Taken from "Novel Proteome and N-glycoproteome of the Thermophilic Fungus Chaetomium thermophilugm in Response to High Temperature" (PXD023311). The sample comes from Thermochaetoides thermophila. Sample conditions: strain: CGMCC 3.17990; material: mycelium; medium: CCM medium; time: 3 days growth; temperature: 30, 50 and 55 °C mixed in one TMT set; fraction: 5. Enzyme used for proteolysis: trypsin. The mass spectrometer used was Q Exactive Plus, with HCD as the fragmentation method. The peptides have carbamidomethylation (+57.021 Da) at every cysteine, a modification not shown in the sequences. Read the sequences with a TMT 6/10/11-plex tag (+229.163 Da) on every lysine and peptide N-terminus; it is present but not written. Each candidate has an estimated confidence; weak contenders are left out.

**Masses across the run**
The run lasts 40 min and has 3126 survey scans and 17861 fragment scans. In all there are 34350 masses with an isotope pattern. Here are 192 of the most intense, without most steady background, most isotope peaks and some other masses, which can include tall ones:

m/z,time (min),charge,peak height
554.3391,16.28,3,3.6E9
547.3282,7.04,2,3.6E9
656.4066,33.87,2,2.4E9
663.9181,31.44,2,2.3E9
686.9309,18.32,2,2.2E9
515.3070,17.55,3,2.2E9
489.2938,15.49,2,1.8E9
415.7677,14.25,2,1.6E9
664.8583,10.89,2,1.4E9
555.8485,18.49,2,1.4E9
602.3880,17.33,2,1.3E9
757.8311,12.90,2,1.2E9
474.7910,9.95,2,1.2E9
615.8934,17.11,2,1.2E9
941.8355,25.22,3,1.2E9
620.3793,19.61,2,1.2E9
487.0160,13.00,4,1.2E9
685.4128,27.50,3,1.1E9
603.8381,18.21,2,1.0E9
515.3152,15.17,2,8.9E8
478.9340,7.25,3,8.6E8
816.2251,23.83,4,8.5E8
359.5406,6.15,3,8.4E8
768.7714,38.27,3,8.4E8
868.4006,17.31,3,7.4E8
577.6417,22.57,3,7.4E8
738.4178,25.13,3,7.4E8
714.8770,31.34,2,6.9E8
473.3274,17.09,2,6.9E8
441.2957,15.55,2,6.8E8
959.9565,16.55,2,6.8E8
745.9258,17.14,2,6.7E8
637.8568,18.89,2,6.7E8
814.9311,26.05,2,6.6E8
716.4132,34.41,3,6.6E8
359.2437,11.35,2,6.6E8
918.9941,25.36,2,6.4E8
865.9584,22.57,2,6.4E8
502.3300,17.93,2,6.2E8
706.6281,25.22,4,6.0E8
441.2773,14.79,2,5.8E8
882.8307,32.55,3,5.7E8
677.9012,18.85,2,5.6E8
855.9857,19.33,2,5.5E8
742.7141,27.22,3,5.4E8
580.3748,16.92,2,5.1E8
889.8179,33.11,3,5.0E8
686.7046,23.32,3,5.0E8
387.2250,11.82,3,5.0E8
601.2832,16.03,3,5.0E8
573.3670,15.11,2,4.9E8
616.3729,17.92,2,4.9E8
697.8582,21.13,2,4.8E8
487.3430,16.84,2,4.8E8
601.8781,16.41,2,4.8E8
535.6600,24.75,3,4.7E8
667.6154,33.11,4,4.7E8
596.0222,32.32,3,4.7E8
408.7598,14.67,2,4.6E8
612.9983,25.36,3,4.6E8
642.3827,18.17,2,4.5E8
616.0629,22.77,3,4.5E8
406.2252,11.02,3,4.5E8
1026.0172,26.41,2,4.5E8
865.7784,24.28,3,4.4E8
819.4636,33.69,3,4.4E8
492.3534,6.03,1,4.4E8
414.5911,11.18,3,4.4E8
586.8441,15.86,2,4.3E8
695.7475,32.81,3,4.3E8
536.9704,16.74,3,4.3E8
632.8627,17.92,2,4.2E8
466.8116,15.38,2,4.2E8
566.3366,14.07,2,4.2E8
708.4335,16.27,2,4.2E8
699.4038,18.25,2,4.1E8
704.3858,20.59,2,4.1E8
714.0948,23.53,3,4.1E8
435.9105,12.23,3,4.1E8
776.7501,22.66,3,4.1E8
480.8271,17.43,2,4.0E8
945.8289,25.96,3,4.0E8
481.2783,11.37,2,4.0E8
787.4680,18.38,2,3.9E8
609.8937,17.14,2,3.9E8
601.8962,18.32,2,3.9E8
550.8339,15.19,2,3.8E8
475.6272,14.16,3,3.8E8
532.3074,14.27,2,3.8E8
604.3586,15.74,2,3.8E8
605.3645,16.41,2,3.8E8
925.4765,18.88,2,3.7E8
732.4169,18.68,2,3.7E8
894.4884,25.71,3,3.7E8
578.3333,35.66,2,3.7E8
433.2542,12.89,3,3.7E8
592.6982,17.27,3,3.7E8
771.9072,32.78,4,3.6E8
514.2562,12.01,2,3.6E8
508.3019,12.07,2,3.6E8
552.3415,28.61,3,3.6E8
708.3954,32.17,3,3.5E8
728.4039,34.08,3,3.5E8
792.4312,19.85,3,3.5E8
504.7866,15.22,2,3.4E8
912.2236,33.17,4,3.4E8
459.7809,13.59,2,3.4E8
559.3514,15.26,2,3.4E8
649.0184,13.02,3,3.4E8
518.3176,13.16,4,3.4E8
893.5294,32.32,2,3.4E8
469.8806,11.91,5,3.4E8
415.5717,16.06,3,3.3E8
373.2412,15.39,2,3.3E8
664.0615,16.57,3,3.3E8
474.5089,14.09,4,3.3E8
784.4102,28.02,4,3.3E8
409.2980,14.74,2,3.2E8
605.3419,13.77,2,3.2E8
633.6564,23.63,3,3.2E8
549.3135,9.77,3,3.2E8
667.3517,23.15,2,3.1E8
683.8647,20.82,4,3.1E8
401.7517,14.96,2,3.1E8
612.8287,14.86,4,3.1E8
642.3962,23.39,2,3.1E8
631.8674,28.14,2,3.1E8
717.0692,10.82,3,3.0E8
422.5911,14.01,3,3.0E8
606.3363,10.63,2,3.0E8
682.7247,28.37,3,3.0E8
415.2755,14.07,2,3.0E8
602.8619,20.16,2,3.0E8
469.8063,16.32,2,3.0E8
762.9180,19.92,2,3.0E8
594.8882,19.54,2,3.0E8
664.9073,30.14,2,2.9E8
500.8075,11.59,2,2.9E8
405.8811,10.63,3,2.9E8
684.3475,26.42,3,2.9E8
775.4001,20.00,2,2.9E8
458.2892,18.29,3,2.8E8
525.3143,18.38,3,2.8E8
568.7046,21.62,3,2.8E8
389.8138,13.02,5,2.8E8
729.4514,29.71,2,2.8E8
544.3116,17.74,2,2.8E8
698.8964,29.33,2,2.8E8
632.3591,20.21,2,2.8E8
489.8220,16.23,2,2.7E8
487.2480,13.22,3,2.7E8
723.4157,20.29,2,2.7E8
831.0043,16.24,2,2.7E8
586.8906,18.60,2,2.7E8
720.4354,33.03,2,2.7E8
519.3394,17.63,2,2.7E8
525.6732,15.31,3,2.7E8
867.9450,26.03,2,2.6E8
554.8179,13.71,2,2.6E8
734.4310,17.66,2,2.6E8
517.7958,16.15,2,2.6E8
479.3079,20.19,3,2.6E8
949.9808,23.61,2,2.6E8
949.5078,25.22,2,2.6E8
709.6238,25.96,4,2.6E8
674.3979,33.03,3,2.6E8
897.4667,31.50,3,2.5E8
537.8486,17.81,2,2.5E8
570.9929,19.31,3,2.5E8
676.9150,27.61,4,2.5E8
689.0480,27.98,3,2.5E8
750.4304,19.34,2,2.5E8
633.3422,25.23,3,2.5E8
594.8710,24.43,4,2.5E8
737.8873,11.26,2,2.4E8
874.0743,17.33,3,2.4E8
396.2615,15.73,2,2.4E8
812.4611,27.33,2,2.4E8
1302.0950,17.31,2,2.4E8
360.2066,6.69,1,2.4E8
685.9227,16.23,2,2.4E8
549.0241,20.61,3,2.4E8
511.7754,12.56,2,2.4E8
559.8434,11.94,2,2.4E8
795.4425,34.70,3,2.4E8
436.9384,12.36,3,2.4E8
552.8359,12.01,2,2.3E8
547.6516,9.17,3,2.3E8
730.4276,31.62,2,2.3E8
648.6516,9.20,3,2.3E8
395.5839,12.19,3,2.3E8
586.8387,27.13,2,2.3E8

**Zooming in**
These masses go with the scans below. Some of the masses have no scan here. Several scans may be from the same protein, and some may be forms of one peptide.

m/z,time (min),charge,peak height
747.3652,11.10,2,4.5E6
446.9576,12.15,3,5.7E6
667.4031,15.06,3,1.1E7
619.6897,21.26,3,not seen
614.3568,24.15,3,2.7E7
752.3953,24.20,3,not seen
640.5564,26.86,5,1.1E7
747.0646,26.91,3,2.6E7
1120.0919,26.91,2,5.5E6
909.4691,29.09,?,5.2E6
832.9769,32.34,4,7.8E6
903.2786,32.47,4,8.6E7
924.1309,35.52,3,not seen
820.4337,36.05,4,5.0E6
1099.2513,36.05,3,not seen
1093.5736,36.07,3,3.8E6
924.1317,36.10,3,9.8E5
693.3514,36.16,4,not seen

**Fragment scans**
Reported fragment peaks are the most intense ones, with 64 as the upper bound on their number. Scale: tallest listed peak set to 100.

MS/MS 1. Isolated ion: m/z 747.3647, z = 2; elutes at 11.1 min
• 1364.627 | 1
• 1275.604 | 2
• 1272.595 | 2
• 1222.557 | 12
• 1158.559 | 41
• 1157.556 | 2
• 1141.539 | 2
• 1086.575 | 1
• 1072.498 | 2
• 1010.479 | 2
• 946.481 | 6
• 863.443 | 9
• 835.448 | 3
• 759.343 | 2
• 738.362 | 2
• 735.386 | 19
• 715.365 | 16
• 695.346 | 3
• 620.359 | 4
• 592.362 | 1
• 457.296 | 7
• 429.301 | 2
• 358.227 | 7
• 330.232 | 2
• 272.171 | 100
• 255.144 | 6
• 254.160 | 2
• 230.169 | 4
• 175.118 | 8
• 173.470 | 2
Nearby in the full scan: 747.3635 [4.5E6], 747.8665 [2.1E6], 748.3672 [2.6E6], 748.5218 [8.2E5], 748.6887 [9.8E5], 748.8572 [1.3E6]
Peak annotations: 175.118 y1 | 230.169 intact tag | 254.160 y2-H2O | 255.144 y2-NH3 | 272.171 y2 | 330.232 a1 | 358.227 b1 | 429.301 a2 | 457.296 b2 | 592.362 a3 | 620.359 b3 | 695.346 y6-CH4SO | 715.365 p-CH4SO++ | 735.386 b4 | 738.362 p-H2O++ | 759.343 y6 | 835.448 a5 | 863.443 b5 | 946.481 b6-CH4SO | 1010.479 b6 | 1072.498 y9-CH4SO | 1158.559 b8-CH4SO | 1222.557 b8
Ranked matches:
1) QVYDQM(ox)PDPR, 99%
Source protein: NADH-ubiquinone oxidoreductase-like protein (CTHT_0046020, G0S9I6, Chaetomium thermophilum)

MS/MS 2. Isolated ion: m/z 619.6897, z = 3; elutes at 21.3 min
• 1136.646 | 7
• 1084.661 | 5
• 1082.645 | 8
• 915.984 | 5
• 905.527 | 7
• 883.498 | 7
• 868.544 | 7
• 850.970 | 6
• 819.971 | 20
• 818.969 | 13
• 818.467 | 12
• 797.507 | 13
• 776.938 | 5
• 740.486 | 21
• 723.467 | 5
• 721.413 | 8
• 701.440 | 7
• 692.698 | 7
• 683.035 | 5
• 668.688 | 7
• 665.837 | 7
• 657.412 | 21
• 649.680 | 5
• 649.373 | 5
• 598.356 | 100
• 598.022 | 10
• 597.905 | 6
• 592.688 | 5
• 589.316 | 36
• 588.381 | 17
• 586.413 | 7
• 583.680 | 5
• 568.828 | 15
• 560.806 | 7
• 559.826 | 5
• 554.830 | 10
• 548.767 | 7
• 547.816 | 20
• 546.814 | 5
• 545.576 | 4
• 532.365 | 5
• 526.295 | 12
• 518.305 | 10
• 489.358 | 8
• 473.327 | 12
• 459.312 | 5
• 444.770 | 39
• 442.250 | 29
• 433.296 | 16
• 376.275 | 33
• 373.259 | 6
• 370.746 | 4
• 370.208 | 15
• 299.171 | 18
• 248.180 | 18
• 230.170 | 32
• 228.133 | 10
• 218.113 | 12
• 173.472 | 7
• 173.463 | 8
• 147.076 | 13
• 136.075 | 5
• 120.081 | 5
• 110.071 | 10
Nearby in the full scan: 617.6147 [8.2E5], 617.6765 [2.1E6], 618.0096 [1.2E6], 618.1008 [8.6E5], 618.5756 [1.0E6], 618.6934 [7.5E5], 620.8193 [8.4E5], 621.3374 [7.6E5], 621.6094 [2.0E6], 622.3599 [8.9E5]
Peak annotations: 120.081 imm F | 230.170 intact tag | 376.275 y1 | 444.770 b3++ | 459.312 y2-CH4SO | 518.305 b4++ | 559.826 b5-H2O++ | 568.828 b5++ | 598.356 p-CH4SO+++ | 657.412 y4-CH4SO | 721.413 y4 | 905.527 y6-CH4SO | 1136.646 b5
Ranked matches:
1) KWDFTPTM(ox)K, 95%
Source protein: V-type proton ATPase catalytic subunit A (CTHT_0027860, G0S792, Chaetomium thermophilum)

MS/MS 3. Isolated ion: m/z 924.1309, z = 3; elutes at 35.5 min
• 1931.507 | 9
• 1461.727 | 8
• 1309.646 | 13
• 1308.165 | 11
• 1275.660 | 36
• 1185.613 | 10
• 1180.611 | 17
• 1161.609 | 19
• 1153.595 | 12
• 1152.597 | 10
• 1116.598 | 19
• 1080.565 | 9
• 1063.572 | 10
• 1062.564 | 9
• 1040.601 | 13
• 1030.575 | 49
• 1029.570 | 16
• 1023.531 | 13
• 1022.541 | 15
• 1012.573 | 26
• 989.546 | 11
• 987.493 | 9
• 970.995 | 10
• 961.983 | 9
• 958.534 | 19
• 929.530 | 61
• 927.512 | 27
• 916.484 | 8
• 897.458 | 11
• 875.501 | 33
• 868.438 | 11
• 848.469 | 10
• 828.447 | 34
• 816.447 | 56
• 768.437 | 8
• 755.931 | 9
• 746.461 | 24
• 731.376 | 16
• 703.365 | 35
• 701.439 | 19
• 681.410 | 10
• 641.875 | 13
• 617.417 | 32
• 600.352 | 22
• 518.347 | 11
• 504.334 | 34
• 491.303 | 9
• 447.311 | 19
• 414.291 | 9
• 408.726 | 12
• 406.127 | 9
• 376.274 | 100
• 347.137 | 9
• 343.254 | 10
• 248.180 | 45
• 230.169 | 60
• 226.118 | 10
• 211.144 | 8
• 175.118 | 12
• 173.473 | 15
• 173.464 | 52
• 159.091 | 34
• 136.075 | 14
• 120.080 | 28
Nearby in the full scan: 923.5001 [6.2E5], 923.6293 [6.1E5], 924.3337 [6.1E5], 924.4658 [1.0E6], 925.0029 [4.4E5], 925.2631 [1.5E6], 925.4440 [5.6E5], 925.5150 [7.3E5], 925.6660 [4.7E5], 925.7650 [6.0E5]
Peak annotations: 159.091 imm W | 230.169 intact tag | 343.254 b1 | 347.137 TMN internal | 376.274 y1 | 406.127 M(ox)EE internal | 414.291 b2 | 504.334 y2 | 617.417 y3 | 703.365 b4 | 746.461 y4 | 816.447 b5 | 875.501 y5 | 929.530 b6 | 958.534 y6-CH4SO | 1012.573 b7-H2O | 1022.541 y6 | 1029.570 y7-CH4SO | 1030.575 b7 | 1161.609 b8 | 1180.611 y8 | 1275.660 b9 | 1309.646 y9 | 1461.727 b10
Ranked matches:
1) LACEILTMNWESAM(ox)EELQK, 99%
Source protein: Eukaryotic translation initiation factor 3 subunit E (INT6, G0S383, Chaetomium thermophilum)

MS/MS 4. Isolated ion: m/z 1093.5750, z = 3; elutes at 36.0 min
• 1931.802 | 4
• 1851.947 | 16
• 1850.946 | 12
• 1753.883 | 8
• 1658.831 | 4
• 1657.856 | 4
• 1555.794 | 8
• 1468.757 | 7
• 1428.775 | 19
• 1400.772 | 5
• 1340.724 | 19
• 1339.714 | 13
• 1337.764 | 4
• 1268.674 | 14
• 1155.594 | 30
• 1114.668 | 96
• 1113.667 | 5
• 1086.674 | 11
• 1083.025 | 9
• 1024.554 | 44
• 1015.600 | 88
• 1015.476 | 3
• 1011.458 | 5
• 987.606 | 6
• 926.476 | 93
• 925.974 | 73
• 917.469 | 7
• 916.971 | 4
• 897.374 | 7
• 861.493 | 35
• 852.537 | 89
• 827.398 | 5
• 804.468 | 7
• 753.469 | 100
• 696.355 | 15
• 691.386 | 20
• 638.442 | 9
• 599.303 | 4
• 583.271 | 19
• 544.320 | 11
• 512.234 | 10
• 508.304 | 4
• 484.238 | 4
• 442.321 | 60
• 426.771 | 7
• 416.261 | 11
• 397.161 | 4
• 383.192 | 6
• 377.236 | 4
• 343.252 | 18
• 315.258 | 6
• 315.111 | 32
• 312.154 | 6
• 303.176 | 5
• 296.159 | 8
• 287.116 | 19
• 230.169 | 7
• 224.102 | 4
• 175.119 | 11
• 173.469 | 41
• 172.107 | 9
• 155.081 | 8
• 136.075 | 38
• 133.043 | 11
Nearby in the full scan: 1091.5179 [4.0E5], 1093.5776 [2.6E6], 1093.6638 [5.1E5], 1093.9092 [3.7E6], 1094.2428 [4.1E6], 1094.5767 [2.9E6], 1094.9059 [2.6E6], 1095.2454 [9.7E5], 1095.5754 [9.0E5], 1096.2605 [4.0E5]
Peak annotations: 133.043 imm C(cam) | 136.075 imm Y | 155.081 PG internal | 175.119 y1 | 230.169 intact tag | 296.159 PPT internal | 303.176 y2 | 312.154 PVD internal | 315.111 PGC internal | 315.258 a1 | 343.252 b1 | 383.192 PPTS internal | 416.261 y3 | 442.321 b2 | 512.234 PPTSE internal | 544.320 y4 | 583.271 PPTSEA internal | 599.303 PTSEAL internal | 638.442 b4 | 691.386 y5 | 753.469 b5 | 804.468 y6 | 852.537 b6 | 861.493 y7 | 916.971 y16-H2O++ | 917.469 y16-NH3++ | 925.974 y16++ | 926.476 y16++ isotope | 987.606 a7 | 1015.600 b7 | 1024.554 y8 | 1083.025 y19++ | 1086.674 a8 | 1114.668 b8 | 1155.594 y9 | 1268.674 y10 | 1339.714 y11 | 1340.724 y11 isotope | 1400.772 a11 | 1428.775 b11 | 1468.757 y12 | 1555.794 y13 | 1753.883 y15 | 1850.946 y16 | 1851.947 y16 isotope
Ranked matches:
1) IVPVDVYVPGCPPTSEALMYGIFQLQR, 99%
Source protein: NADH-ubiquinone oxidoreductase-like protein (CTHT_0046020, G0S9I6, Chaetomium thermophilum)

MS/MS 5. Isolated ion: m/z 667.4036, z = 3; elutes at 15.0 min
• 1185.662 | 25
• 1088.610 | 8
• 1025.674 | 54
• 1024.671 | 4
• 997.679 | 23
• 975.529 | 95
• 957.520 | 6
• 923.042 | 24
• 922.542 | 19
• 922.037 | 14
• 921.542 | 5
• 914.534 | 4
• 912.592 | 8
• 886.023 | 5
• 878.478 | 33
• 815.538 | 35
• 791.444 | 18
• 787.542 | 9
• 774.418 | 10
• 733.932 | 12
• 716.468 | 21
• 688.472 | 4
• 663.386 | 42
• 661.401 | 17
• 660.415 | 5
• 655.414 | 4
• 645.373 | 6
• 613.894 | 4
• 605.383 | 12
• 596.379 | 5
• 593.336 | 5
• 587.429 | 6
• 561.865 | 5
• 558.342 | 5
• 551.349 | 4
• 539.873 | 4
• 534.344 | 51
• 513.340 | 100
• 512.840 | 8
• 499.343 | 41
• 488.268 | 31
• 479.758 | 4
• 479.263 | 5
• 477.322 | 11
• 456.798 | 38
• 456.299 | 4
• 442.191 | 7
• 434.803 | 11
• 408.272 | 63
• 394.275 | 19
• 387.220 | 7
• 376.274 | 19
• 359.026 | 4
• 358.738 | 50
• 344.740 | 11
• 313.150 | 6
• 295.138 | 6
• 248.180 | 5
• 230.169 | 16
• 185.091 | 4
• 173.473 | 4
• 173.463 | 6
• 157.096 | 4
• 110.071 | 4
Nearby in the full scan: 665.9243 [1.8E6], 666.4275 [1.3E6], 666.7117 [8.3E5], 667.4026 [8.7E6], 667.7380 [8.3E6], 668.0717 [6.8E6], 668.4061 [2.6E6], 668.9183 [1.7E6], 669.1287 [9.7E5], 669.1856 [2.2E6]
Peak annotations: 157.096 PS-CO internal | 185.091 PS internal | 230.169 intact tag | 295.138 PSQ-H2O internal | 313.150 PSQ internal | 358.738 b2++ | 376.274 y1 | 387.220 y5-H2O++ | 408.272 b3++ | 442.191 PSQE internal | 456.798 b4++ | 477.322 y2 | 479.263 y7-H2O++ | 479.758 y7-NH3++ | 488.268 y7++ | 513.340 b5++ | 534.344 y3 | 561.865 b6++ | 587.429 b1 | 593.336 y9++ | 596.379 b7-H2O++ | 605.383 b7++ | 645.373 y4-H2O | 661.401 p-H2O+++ | 663.386 y4 | 688.472 a2 | 716.468 b2 | 733.932 b9++ | 774.418 y5-NH3 | 787.542 a3 | 791.444 y5 | 815.538 b3 | 878.478 y6 | 912.592 b4 | 957.520 y7-H2O | 975.529 y7 | 997.679 a5 | 1025.674 b5 | 1088.610 y8 | 1185.662 y9
Ranked matches:
1) KEVPLPSQEGTK, 99%
Source protein: NADH-ubiquinone oxidoreductase-like protein (CTHT_0046020, G0S9I6, Chaetomium thermophilum)

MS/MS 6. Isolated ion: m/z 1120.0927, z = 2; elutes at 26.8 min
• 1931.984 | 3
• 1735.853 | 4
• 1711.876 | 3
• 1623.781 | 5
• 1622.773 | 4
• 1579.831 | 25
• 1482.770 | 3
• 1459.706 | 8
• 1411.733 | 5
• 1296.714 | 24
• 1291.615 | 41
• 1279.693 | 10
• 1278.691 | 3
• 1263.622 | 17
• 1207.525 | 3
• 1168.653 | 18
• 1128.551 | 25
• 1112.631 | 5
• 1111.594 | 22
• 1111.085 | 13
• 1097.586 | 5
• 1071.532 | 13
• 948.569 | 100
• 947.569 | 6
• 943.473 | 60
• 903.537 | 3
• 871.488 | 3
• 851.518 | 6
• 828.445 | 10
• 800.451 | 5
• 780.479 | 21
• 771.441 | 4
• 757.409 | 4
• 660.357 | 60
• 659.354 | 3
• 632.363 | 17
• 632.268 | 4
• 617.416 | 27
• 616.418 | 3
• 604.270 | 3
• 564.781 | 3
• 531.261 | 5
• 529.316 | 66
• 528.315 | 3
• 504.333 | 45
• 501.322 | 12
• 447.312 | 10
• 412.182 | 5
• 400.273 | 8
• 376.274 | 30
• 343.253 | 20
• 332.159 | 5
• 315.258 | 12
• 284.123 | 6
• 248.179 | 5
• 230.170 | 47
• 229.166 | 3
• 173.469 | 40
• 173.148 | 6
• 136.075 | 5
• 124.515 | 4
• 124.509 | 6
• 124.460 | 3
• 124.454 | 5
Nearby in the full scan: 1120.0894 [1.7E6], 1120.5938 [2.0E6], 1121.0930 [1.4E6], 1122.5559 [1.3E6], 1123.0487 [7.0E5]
Peak annotations: 136.075 imm Y | 230.170 intact tag | 284.123 PAD internal | 315.258 a1 | 332.159 YPA internal | 343.253 b1 | 376.274 y1 | 400.273 b2 | 412.182 PADQ internal | 447.312 y2 | 501.322 a3 | 504.333 y3 | 529.316 b3 | 617.416 y4 | 632.268 PADQGY internal | 632.363 a4 | 660.357 b4 | 757.409 b5 | 780.479 y5 | 800.451 a6 | 828.445 b6 | 851.518 y6 | 943.473 b7 | 948.569 y7 | 1071.532 b8 | 1111.085 p-H2O++ | 1111.594 p-H2O++ isotope | 1128.551 b9 | 1168.653 y9 | 1263.622 a10 | 1279.693 y10-NH3 | 1291.615 b10 | 1296.714 y10 | 1411.733 y11 | 1459.706 b12 | 1482.770 y12 | 1579.831 y13 | 1622.773 b13 | 1623.781 b13 isotope | 1735.853 b14
Ranked matches:
1) LGEMPADQGYPAYLGAK, 99%
Source protein: V-type proton ATPase catalytic subunit A (CTHT_0027860, G0S792, Chaetomium thermophilum)

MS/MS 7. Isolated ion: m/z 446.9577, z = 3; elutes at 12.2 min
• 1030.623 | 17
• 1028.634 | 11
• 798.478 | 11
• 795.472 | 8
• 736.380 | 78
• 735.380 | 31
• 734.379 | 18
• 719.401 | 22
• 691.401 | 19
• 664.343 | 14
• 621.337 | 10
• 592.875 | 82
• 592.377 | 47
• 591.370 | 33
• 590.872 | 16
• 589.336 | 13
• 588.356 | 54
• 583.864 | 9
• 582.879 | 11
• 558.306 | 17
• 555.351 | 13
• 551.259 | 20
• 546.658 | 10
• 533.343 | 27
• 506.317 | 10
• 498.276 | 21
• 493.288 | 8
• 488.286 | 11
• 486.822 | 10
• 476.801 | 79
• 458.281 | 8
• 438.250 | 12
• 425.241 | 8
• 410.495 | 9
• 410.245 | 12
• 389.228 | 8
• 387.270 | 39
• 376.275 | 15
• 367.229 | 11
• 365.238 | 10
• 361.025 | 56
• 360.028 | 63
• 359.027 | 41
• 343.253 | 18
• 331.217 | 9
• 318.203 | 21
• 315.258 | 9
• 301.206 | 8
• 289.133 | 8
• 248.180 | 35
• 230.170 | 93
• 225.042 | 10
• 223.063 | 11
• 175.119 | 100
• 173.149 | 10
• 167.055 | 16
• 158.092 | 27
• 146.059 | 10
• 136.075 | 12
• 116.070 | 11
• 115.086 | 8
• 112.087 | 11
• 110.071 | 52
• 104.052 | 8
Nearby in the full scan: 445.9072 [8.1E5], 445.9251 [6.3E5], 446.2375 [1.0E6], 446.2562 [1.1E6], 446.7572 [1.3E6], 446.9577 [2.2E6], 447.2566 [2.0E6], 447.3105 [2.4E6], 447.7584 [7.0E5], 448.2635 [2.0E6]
Peak annotations: 110.071 imm H | 112.087 imm R-NH3 | 158.092 y1-NH3 | 175.119 y1 | 230.170 intact tag | 367.229 b1 | 387.270 y3 | 476.801 b4++ | 486.822 y6++ | 533.343 b5++ | 582.879 b6++
Ranked matches:
1) HLKDIVR, 30%
Source protein: Eukaryotic translation initiation factor 3 subunit E (INT6, G0S383, Chaetomium thermophilum), if the peptide is right

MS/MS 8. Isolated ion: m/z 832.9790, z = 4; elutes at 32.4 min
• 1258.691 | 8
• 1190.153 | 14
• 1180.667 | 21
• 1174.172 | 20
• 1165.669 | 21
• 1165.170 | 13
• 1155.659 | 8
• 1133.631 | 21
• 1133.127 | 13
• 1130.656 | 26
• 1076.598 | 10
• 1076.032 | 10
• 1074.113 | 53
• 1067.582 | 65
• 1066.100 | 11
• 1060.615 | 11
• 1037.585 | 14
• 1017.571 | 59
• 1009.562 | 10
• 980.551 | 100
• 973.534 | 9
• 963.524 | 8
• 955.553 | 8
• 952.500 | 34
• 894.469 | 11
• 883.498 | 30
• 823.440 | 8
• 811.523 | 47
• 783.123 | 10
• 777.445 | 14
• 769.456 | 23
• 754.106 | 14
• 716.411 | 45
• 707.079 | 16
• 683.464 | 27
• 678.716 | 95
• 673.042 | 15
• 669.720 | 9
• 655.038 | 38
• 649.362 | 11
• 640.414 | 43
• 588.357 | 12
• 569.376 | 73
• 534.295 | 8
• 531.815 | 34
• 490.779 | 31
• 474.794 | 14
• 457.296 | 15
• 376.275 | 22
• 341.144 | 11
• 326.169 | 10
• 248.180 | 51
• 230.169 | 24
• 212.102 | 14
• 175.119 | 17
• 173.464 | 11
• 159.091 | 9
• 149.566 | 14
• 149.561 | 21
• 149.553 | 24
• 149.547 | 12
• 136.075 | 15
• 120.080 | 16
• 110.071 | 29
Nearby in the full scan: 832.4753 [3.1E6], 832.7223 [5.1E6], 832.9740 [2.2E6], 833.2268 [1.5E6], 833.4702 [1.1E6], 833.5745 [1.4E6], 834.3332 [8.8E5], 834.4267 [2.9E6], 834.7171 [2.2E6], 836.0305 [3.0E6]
Peak annotations: nothing assigned
Ranked matches: unassigned

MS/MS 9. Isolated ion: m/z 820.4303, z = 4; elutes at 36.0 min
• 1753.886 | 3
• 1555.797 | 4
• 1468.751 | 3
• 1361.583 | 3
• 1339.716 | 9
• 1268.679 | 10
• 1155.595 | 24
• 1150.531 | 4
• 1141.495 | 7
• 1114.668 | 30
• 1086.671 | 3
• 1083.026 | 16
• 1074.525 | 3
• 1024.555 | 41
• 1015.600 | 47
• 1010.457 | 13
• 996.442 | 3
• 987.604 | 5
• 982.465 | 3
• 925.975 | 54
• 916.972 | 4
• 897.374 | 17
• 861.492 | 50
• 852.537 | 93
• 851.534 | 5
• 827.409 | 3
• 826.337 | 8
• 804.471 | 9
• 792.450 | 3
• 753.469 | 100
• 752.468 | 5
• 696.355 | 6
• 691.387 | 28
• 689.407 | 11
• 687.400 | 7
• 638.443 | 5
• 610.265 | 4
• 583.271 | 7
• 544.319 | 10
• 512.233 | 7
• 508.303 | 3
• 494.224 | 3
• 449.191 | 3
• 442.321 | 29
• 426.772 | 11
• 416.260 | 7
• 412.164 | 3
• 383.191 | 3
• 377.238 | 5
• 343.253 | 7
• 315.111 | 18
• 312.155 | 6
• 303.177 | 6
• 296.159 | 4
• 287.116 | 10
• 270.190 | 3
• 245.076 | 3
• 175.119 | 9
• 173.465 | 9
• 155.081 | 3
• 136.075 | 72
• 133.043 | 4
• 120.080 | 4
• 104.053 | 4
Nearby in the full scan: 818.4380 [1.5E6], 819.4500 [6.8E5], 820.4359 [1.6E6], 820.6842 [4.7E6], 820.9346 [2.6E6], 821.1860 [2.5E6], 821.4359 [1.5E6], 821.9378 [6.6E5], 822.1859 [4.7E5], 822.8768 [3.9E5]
Same neutral mass as scan 4, at another charge and at about the same time. The peaks in common include that scan's y9, y10, y11, y12, y13, y15, y16++ and y19++.
Peak annotations: 104.053 imm M | 120.080 imm F | 133.043 imm C(cam) | 136.075 imm Y | 155.081 PG internal | 175.119 y1 | 296.159 PPT internal | 303.177 y2 | 312.155 PVD internal | 315.111 PGC internal | 343.253 b1 | 383.191 PPTS internal | 412.164 PGCP internal | 416.260 y3 | 442.321 b2 | 512.233 PPTSE internal | 544.319 y4 | 583.271 PPTSEA internal | 610.265 PGCPPT internal | 638.443 b4 | 691.387 y5 | 753.469 b5 | 804.471 y6 | 852.537 b6 | 861.492 y7 | 916.972 y16-H2O++ | 925.975 y16++ | 987.604 a7 | 1015.600 b7 | 1024.555 y8 | 1083.026 y19++ | 1086.671 a8 | 1114.668 b8 | 1155.595 y9 | 1268.679 y10 | 1339.716 y11 | 1468.751 y12 | 1555.797 y13 | 1753.886 y15
Ranked matches:
1) IVPVDVYVPGCPPTSEALMYGIFQLQR, 99%
Source protein: NADH-ubiquinone oxidoreductase-like protein (CTHT_0046020, G0S9I6, Chaetomium thermophilum)

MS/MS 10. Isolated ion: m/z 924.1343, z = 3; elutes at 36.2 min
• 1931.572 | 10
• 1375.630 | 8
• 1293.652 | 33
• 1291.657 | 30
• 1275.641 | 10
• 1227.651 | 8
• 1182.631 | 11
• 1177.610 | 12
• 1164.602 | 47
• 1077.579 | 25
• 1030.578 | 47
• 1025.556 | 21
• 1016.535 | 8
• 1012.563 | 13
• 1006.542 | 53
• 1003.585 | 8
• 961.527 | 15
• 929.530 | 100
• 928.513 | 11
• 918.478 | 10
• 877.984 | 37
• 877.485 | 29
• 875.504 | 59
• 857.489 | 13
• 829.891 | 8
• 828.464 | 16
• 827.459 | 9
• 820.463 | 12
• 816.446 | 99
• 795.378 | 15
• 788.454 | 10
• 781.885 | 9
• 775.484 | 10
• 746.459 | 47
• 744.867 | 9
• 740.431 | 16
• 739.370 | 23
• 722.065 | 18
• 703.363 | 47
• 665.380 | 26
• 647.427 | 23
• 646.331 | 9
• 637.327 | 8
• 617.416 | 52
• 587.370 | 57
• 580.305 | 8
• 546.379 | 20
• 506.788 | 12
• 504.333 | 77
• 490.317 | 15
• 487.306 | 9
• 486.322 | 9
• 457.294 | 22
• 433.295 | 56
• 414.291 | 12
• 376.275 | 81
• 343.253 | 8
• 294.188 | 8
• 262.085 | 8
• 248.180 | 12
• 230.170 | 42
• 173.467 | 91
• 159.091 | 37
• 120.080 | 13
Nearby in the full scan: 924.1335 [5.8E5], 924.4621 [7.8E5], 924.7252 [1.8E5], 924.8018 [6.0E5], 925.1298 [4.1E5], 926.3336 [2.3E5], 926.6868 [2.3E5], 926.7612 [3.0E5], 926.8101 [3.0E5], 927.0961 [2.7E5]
Same precursor as scan 3. A modification may sit on another residue here, which would move the fragments between the two sites. Shared peaks include scan 3's b5, b6, b7, y1, y2, y3, y4 and y5.
Peak annotations: 159.091 imm W | 230.170 intact tag | 262.085 M(ox)N internal | 343.253 b1 | 376.275 y1 | 414.291 b2 | 486.322 y2-H2O | 487.306 y2-NH3 | 504.333 y2 | 617.416 y3 | 703.363 b4 | 746.459 y4 | 788.454 a5 | 816.446 b5 | 857.489 y5-H2O | 875.504 y5 | 929.530 b6 | 1006.542 y6 | 1012.563 b7-H2O | 1030.578 b7 | 1077.579 y7 | 1164.602 y8 | 1177.610 b8 | 1227.651 b9-CH4SO | 1275.641 y9-H2O | 1291.657 b9 | 1293.652 y9
Ranked matches:
1) LACEILTM(ox)NWESAMEELQK, 99%
Source protein: Eukaryotic translation initiation factor 3 subunit E (INT6, G0S383, Chaetomium thermophilum)

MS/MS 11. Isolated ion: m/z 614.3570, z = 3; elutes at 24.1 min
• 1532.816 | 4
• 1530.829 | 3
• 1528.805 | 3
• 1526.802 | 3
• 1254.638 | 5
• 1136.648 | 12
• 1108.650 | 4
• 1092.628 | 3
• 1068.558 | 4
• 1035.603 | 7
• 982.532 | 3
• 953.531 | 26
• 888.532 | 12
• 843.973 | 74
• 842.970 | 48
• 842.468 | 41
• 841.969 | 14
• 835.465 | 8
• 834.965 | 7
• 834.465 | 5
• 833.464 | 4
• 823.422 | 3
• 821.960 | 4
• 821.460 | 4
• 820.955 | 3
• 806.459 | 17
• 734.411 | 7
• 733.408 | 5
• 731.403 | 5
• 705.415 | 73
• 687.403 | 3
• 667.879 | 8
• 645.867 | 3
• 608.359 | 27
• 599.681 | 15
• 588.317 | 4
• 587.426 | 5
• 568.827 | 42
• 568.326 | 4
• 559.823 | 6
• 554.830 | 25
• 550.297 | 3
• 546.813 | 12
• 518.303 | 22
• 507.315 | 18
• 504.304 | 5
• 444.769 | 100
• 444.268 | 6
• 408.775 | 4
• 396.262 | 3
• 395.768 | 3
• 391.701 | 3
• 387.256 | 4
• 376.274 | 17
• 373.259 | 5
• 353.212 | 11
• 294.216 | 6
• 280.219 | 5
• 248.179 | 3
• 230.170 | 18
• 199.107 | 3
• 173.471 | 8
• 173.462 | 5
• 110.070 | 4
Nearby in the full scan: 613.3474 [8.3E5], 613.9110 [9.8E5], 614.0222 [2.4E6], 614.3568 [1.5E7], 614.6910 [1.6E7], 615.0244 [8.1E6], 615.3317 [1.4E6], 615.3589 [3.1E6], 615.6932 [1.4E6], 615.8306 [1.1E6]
Compared with scan 2, the neutral mass is about 16.00 Da lighter. Shared peaks include that scan's b3++, b4++, b5, b5++ and y1. Moved by the same mass: that scan's y4 to 705.415.
Peak annotations: 199.107 TP internal | 230.170 intact tag | 294.216 b1++ | 353.212 y4++ | 376.274 y1 | 387.256 b2++ | 444.769 b3++ | 507.315 y2 | 518.303 b4++ | 559.823 b5-H2O++ | 568.827 b5++ | 587.426 b1 | 608.359 y3 | 667.879 b7++ | 687.403 y4-H2O | 705.415 y4 | 806.459 y5 | 888.532 b3 | 953.531 y6 | 1035.603 b4 | 1068.558 y7 | 1108.650 a5 | 1136.648 b5 | 1254.638 y8
Ranked matches:
1) KWDFTPTMK, 99%
Source protein: V-type proton ATPase catalytic subunit A (CTHT_0027860, G0S792, Chaetomium thermophilum)

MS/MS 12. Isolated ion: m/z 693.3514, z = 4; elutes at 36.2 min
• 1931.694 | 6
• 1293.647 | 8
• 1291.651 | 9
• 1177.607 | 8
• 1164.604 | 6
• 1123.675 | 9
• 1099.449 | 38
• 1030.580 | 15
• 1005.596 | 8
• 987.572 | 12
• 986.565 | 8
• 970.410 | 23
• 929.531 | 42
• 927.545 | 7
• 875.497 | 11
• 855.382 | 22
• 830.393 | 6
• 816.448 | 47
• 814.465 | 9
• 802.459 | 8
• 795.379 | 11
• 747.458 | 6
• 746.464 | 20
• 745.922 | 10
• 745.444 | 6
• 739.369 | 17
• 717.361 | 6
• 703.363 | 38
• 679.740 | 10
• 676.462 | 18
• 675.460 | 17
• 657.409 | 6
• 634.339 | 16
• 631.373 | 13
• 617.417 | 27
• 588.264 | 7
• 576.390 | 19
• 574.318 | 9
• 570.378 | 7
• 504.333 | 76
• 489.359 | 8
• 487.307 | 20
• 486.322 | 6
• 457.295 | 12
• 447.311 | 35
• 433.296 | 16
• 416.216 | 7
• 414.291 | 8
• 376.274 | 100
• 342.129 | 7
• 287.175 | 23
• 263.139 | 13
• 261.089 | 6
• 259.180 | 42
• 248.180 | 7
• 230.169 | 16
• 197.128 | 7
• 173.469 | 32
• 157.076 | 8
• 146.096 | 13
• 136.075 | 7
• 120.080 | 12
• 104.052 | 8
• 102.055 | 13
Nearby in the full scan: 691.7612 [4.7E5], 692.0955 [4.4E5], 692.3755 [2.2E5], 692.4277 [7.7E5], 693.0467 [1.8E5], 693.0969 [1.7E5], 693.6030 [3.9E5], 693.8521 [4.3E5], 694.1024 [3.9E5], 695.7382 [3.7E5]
The same neutral mass as scan 10, at another charge and at about the same time. Shared peaks include scan 10's b9, y1, y2, y3, y4, y5, y8 and y9.
Peak annotations: 102.055 imm E | 104.052 imm M | 230.169 intact tag | 261.089 ME internal | 376.274 y1 | 414.291 b2 | 486.322 y2-H2O | 487.307 y2-NH3 | 504.333 y2 | 574.318 b3 | 617.417 y3 | 703.363 b4 | 746.464 y4 | 816.448 b5 | 875.497 y5 | 929.531 b6 | 1030.580 b7 | 1164.604 y8 | 1177.607 b8 | 1291.651 b9 | 1293.647 y9
Ranked matches:
1) LACEILTM(ox)NWESAMEELQK, 99%
Source protein: Eukaryotic translation initiation factor 3 subunit E (INT6, G0S383, Chaetomium thermophilum)

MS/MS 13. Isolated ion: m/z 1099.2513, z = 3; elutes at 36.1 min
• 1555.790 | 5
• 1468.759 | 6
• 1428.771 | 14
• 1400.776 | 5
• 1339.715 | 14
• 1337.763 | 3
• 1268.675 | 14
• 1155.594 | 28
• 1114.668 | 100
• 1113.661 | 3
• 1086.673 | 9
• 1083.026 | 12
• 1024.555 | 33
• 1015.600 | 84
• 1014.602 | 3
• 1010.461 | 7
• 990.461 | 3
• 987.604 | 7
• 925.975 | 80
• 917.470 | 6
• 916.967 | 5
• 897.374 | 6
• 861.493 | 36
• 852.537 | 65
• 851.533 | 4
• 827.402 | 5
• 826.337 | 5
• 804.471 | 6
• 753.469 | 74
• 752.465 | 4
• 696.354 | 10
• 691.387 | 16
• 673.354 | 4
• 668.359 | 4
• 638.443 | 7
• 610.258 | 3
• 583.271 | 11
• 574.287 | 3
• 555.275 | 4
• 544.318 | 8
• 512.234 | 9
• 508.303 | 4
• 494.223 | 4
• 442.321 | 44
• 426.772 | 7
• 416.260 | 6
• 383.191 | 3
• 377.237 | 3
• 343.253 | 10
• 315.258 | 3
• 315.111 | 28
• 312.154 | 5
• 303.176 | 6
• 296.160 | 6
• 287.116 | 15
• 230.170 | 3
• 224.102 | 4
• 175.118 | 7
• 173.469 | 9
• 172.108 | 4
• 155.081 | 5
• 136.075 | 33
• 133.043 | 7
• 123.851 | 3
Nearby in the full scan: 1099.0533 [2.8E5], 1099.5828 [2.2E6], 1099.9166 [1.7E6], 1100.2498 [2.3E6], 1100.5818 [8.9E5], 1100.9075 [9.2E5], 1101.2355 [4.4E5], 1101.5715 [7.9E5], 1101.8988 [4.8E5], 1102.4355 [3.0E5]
Peak annotations: 133.043 imm C(cam) | 136.075 imm Y | 175.118 y1 | 230.170 intact tag | 296.160 PPT internal | 303.176 y2 | 312.154 PVD internal | 315.111 GCP internal | 315.258 a1 | 343.253 b1 | 383.191 PPTS internal | 416.260 y3 | 442.321 b2 | 512.234 PPTSE internal | 544.318 y4 | 574.287 PVDVY internal | 583.271 PPTSEA internal | 638.443 b4 | 673.354 PVDVYV internal | 691.387 y5 | 753.469 b5 | 804.471 y6 | 852.537 b6 | 861.493 y7 | 916.967 y16-H2O++ | 917.470 y16-NH3++ | 925.975 y16++ | 987.604 a7 | 1015.600 b7 | 1024.555 y8 | 1086.673 a8 | 1114.668 b8 | 1155.594 y9 | 1268.675 y10 | 1339.715 y11 | 1468.759 y12 | 1555.790 y13
Ranked matches:
1) IVPVDVYVP(ox)GCPPTSEALMYGIFQLQR picked at isotope +1, 70%
2) IVPVDVYVPGCP(ox)PTSEALMYGIFQLQR picked at isotope +1, 10%
3) IVPVDVYVPGCPP(ox)TSEALMYGIFQLQR picked at isotope +1, 10%
The site of the modification is ambiguous.
Source protein: NADH-ubiquinone oxidoreductase-like protein (CTHT_0046020, G0S9I6, Chaetomium thermophilum)

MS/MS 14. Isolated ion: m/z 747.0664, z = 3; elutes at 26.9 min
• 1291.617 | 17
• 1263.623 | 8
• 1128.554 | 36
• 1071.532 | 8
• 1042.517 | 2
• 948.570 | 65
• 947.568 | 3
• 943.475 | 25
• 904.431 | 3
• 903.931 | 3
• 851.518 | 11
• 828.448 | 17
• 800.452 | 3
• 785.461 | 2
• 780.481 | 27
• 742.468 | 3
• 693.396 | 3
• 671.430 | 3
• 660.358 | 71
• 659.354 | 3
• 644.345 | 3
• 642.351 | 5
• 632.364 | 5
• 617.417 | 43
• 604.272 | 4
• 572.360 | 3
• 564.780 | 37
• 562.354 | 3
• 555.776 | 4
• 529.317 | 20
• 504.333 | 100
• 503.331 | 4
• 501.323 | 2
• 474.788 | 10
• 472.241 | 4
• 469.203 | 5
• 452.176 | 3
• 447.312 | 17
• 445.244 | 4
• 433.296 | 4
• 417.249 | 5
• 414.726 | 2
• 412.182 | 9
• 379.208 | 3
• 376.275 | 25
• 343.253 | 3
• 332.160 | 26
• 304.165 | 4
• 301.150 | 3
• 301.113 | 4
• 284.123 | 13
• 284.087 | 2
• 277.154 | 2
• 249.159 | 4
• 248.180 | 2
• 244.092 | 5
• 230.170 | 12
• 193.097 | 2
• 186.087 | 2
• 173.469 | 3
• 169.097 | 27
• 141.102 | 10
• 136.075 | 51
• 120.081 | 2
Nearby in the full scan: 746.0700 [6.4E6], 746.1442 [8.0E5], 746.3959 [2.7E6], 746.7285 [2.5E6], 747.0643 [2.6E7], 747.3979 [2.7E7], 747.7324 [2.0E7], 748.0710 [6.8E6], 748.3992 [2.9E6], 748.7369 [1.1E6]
The same neutral mass as scan 6, at another charge and at about the same time. The peaks in common include that scan's b10, y1, y2, y3, y4, y5, y6 and y7.
Peak annotations: 136.075 imm Y | 141.102 PA-CO internal | 169.097 PA internal | 186.087 QG internal | 230.170 intact tag | 244.092 DQ internal | 249.159 YL-CO internal | 277.154 YL internal | 284.123 PAD internal | 301.113 DQG internal | 332.160 YPA internal | 343.253 b1 | 376.275 y1 | 412.182 PADQ internal | 445.244 PAYL internal | 447.312 y2 | 469.203 PADQG internal | 474.788 y7++ | 501.323 a3 | 504.333 y3 | 529.317 b3 | 617.417 y4 | 632.364 a4 | 642.351 b4-H2O | 660.358 b4 | 780.481 y5 | 800.452 a6 | 828.448 b6 | 851.518 y6 | 943.475 b7 | 948.570 y7 | 1071.532 b8 | 1128.554 b9 | 1263.623 a10 | 1291.617 b10
Ranked matches:
1) LGEMPADQGYPAYLGAK, 99%
Source protein: V-type proton ATPase catalytic subunit A (CTHT_0027860, G0S792, Chaetomium thermophilum)

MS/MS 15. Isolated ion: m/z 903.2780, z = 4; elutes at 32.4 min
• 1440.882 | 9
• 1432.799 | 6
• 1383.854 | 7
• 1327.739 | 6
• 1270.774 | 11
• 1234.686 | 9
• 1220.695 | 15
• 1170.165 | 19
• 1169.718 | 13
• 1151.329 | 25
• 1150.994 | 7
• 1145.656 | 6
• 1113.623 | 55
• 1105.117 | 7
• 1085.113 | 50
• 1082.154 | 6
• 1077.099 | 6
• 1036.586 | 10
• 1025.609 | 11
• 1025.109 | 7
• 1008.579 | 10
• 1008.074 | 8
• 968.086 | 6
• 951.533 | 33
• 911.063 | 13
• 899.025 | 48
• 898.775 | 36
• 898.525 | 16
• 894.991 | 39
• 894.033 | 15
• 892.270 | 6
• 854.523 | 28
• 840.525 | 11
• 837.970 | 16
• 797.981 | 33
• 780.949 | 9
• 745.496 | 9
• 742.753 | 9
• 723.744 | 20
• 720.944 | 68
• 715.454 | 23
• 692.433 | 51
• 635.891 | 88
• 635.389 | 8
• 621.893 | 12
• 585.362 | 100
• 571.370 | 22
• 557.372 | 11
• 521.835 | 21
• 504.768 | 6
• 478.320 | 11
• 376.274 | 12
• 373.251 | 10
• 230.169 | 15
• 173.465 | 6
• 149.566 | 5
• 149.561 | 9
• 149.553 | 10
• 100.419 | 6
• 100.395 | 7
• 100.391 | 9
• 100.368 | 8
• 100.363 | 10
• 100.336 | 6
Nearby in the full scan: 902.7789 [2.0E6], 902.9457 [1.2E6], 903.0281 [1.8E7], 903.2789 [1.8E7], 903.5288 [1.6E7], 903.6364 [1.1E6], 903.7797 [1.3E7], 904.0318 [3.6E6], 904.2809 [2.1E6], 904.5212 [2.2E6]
Peak annotations: 230.169 intact tag | 373.251 b3++ | 376.274 y1 | 478.320 b5++ | 521.835 b6++ | 571.370 b7++ | 585.362 y8++ | 635.891 b8++ | 692.433 b9++ | 715.454 y4 | 720.944 b10++ | 723.744 y17+++ | 742.753 y18+++ | 745.496 b3 | 780.949 y11++ | 797.981 b12++ | 837.970 y12++ | 854.523 b13++ | 894.991 y13++ | 898.525 p-H2O++++ | 898.775 p-NH3++++ | 899.025 p-NH3++++ isotope | 911.063 b14++ | 951.533 y14++ | 968.086 b15++ | 1008.074 y15++ | 1008.579 y15++ isotope | 1025.109 b16++ | 1025.609 b16++ isotope | 1036.586 y16++ | 1085.113 y17++ | 1105.117 y18-NH3++ | 1113.623 y18++ | 1169.718 y8 | 1170.165 y19++ | 1220.695 b19++ | 1234.686 y20++ | 1270.774 b8 | 1327.739 y22++ | 1383.854 b9 | 1432.799 y24++ | 1440.882 b10
Ranked matches:
1) TGKPLSVELGPGLLNNIYDGIQRPLEK picked at isotope +1, 99%
Source protein: V-type proton ATPase catalytic subunit A (CTHT_0027860, G0S792, Chaetomium thermophilum)

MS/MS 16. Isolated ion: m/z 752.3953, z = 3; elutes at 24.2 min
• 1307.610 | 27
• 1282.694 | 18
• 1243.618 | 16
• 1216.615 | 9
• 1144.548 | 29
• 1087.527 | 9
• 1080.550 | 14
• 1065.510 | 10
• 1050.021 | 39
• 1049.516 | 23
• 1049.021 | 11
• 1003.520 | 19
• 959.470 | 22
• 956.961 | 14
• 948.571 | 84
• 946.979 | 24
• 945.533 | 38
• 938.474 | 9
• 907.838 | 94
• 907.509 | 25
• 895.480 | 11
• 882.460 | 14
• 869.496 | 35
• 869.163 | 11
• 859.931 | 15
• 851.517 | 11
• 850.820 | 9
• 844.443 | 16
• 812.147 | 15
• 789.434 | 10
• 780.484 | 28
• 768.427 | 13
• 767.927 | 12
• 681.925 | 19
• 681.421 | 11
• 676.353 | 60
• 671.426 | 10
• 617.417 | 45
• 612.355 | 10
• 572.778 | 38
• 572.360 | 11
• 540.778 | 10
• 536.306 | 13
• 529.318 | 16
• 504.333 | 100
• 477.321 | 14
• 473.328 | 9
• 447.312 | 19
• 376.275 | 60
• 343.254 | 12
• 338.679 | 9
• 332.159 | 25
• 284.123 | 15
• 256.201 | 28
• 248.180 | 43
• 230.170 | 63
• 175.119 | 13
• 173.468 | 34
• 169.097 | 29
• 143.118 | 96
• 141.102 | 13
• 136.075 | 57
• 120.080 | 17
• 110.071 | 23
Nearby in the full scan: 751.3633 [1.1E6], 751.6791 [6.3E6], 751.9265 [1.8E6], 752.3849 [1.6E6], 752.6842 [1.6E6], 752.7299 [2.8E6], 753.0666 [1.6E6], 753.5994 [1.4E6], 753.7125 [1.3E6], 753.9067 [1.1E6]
Against scan 14, the neutral mass is about 15.99 Da heavier. Recurring here: that scan's b3, y1, y2, y3, y4, y5, y6 and y7. Moved by the same mass: that scan's b4 to 676.353, b6 to 844.443, b7 to 959.470, b8 to 1087.527, b9 to 1144.548.
Peak annotations: 136.075 imm Y | 230.170 intact tag | 284.123 PAD internal | 332.159 YPA internal | 343.254 b1 | 376.275 y1 | 447.312 y2 | 504.333 y3 | 529.318 b3 | 612.355 b4-CH4SO | 617.417 y4 | 676.353 b4 | 780.484 y5 | 844.443 b6 | 851.517 y6 | 948.571 y7 | 956.961 y16++ | 959.470 b7 | 1080.550 b9-CH4SO | 1087.527 b8 | 1144.548 b9 | 1243.618 b10-CH4SO | 1307.610 b10
Ranked matches:
1) LGEM(ox)PADQGYPAYLGAK, 99%
Source protein: V-type proton ATPase catalytic subunit A (CTHT_0027860, G0S792, Chaetomium thermophilum)

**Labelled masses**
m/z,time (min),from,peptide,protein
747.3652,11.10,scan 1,QVYDQM(ox)PDPR,NADH-ubiquinone oxidoreductase-like protein (G0S9I6)
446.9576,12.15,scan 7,HLKDIVR (only a guess),"INT6, if the peptide is right"
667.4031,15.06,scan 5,KEVPLPSQEGTK,NADH-ubiquinone oxidoreductase-like protein (G0S9I6)
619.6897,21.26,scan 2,KWDFTPTM(ox)K,V-type proton ATPase catalytic subunit A (G0S792)
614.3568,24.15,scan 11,KWDFTPTMK,V-type proton ATPase catalytic subunit A (G0S792)
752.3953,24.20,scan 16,LGEM(ox)PADQGYPAYLGAK,V-type proton ATPase catalytic subunit A (G0S792)
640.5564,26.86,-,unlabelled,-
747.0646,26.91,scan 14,LGEMPADQGYPAYLGAK,V-type proton ATPase catalytic subunit A (G0S792)
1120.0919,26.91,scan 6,LGEMPADQGYPAYLGAK,V-type proton ATPase catalytic subunit A (G0S792)
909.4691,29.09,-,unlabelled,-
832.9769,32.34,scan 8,unlabelled,-
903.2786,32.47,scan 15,TGKPLSVELGPGLLNNIYDGIQRPLEK picked at isotope +1,V-type proton ATPase catalytic subunit A (G0S792)
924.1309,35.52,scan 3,LACEILTMNWESAM(ox)EELQK,INT6
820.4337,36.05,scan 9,IVPVDVYVPGCPPTSEALMYGIFQLQR,NADH-ubiquinone oxidoreductase-like protein (G0S9I6)
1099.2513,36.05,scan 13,IVPVDVYVP(ox)GCPPTSEALMYGIFQLQR picked at isotope +1 (site uncertain),NADH-ubiquinone oxidoreductase-like protein (G0S9I6)
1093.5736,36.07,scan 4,IVPVDVYVPGCPPTSEALMYGIFQLQR,NADH-ubiquinone oxidoreductase-like protein (G0S9I6)
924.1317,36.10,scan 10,LACEILTM(ox)NWESAMEELQK,INT6
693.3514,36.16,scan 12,LACEILTM(ox)NWESAMEELQK,INT6

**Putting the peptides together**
- Scans 1, 4, 5, 9 and 13: 3 peptides of NADH-ubiquinone oxidoreductase-like protein (CTHT_0046020, G0S9I6, Chaetomium thermophilum). These scans cover residues 63-74, 153-162 and 190-216 of its 230 residues.
- Scans 2, 6, 11, 14, 15 and 16: 3 peptides of V-type proton ATPase catalytic subunit A (CTHT_0027860, G0S792, Chaetomium thermophilum). These scans cover residues 281-307, 331-339 and 563-579 of its 809 residues.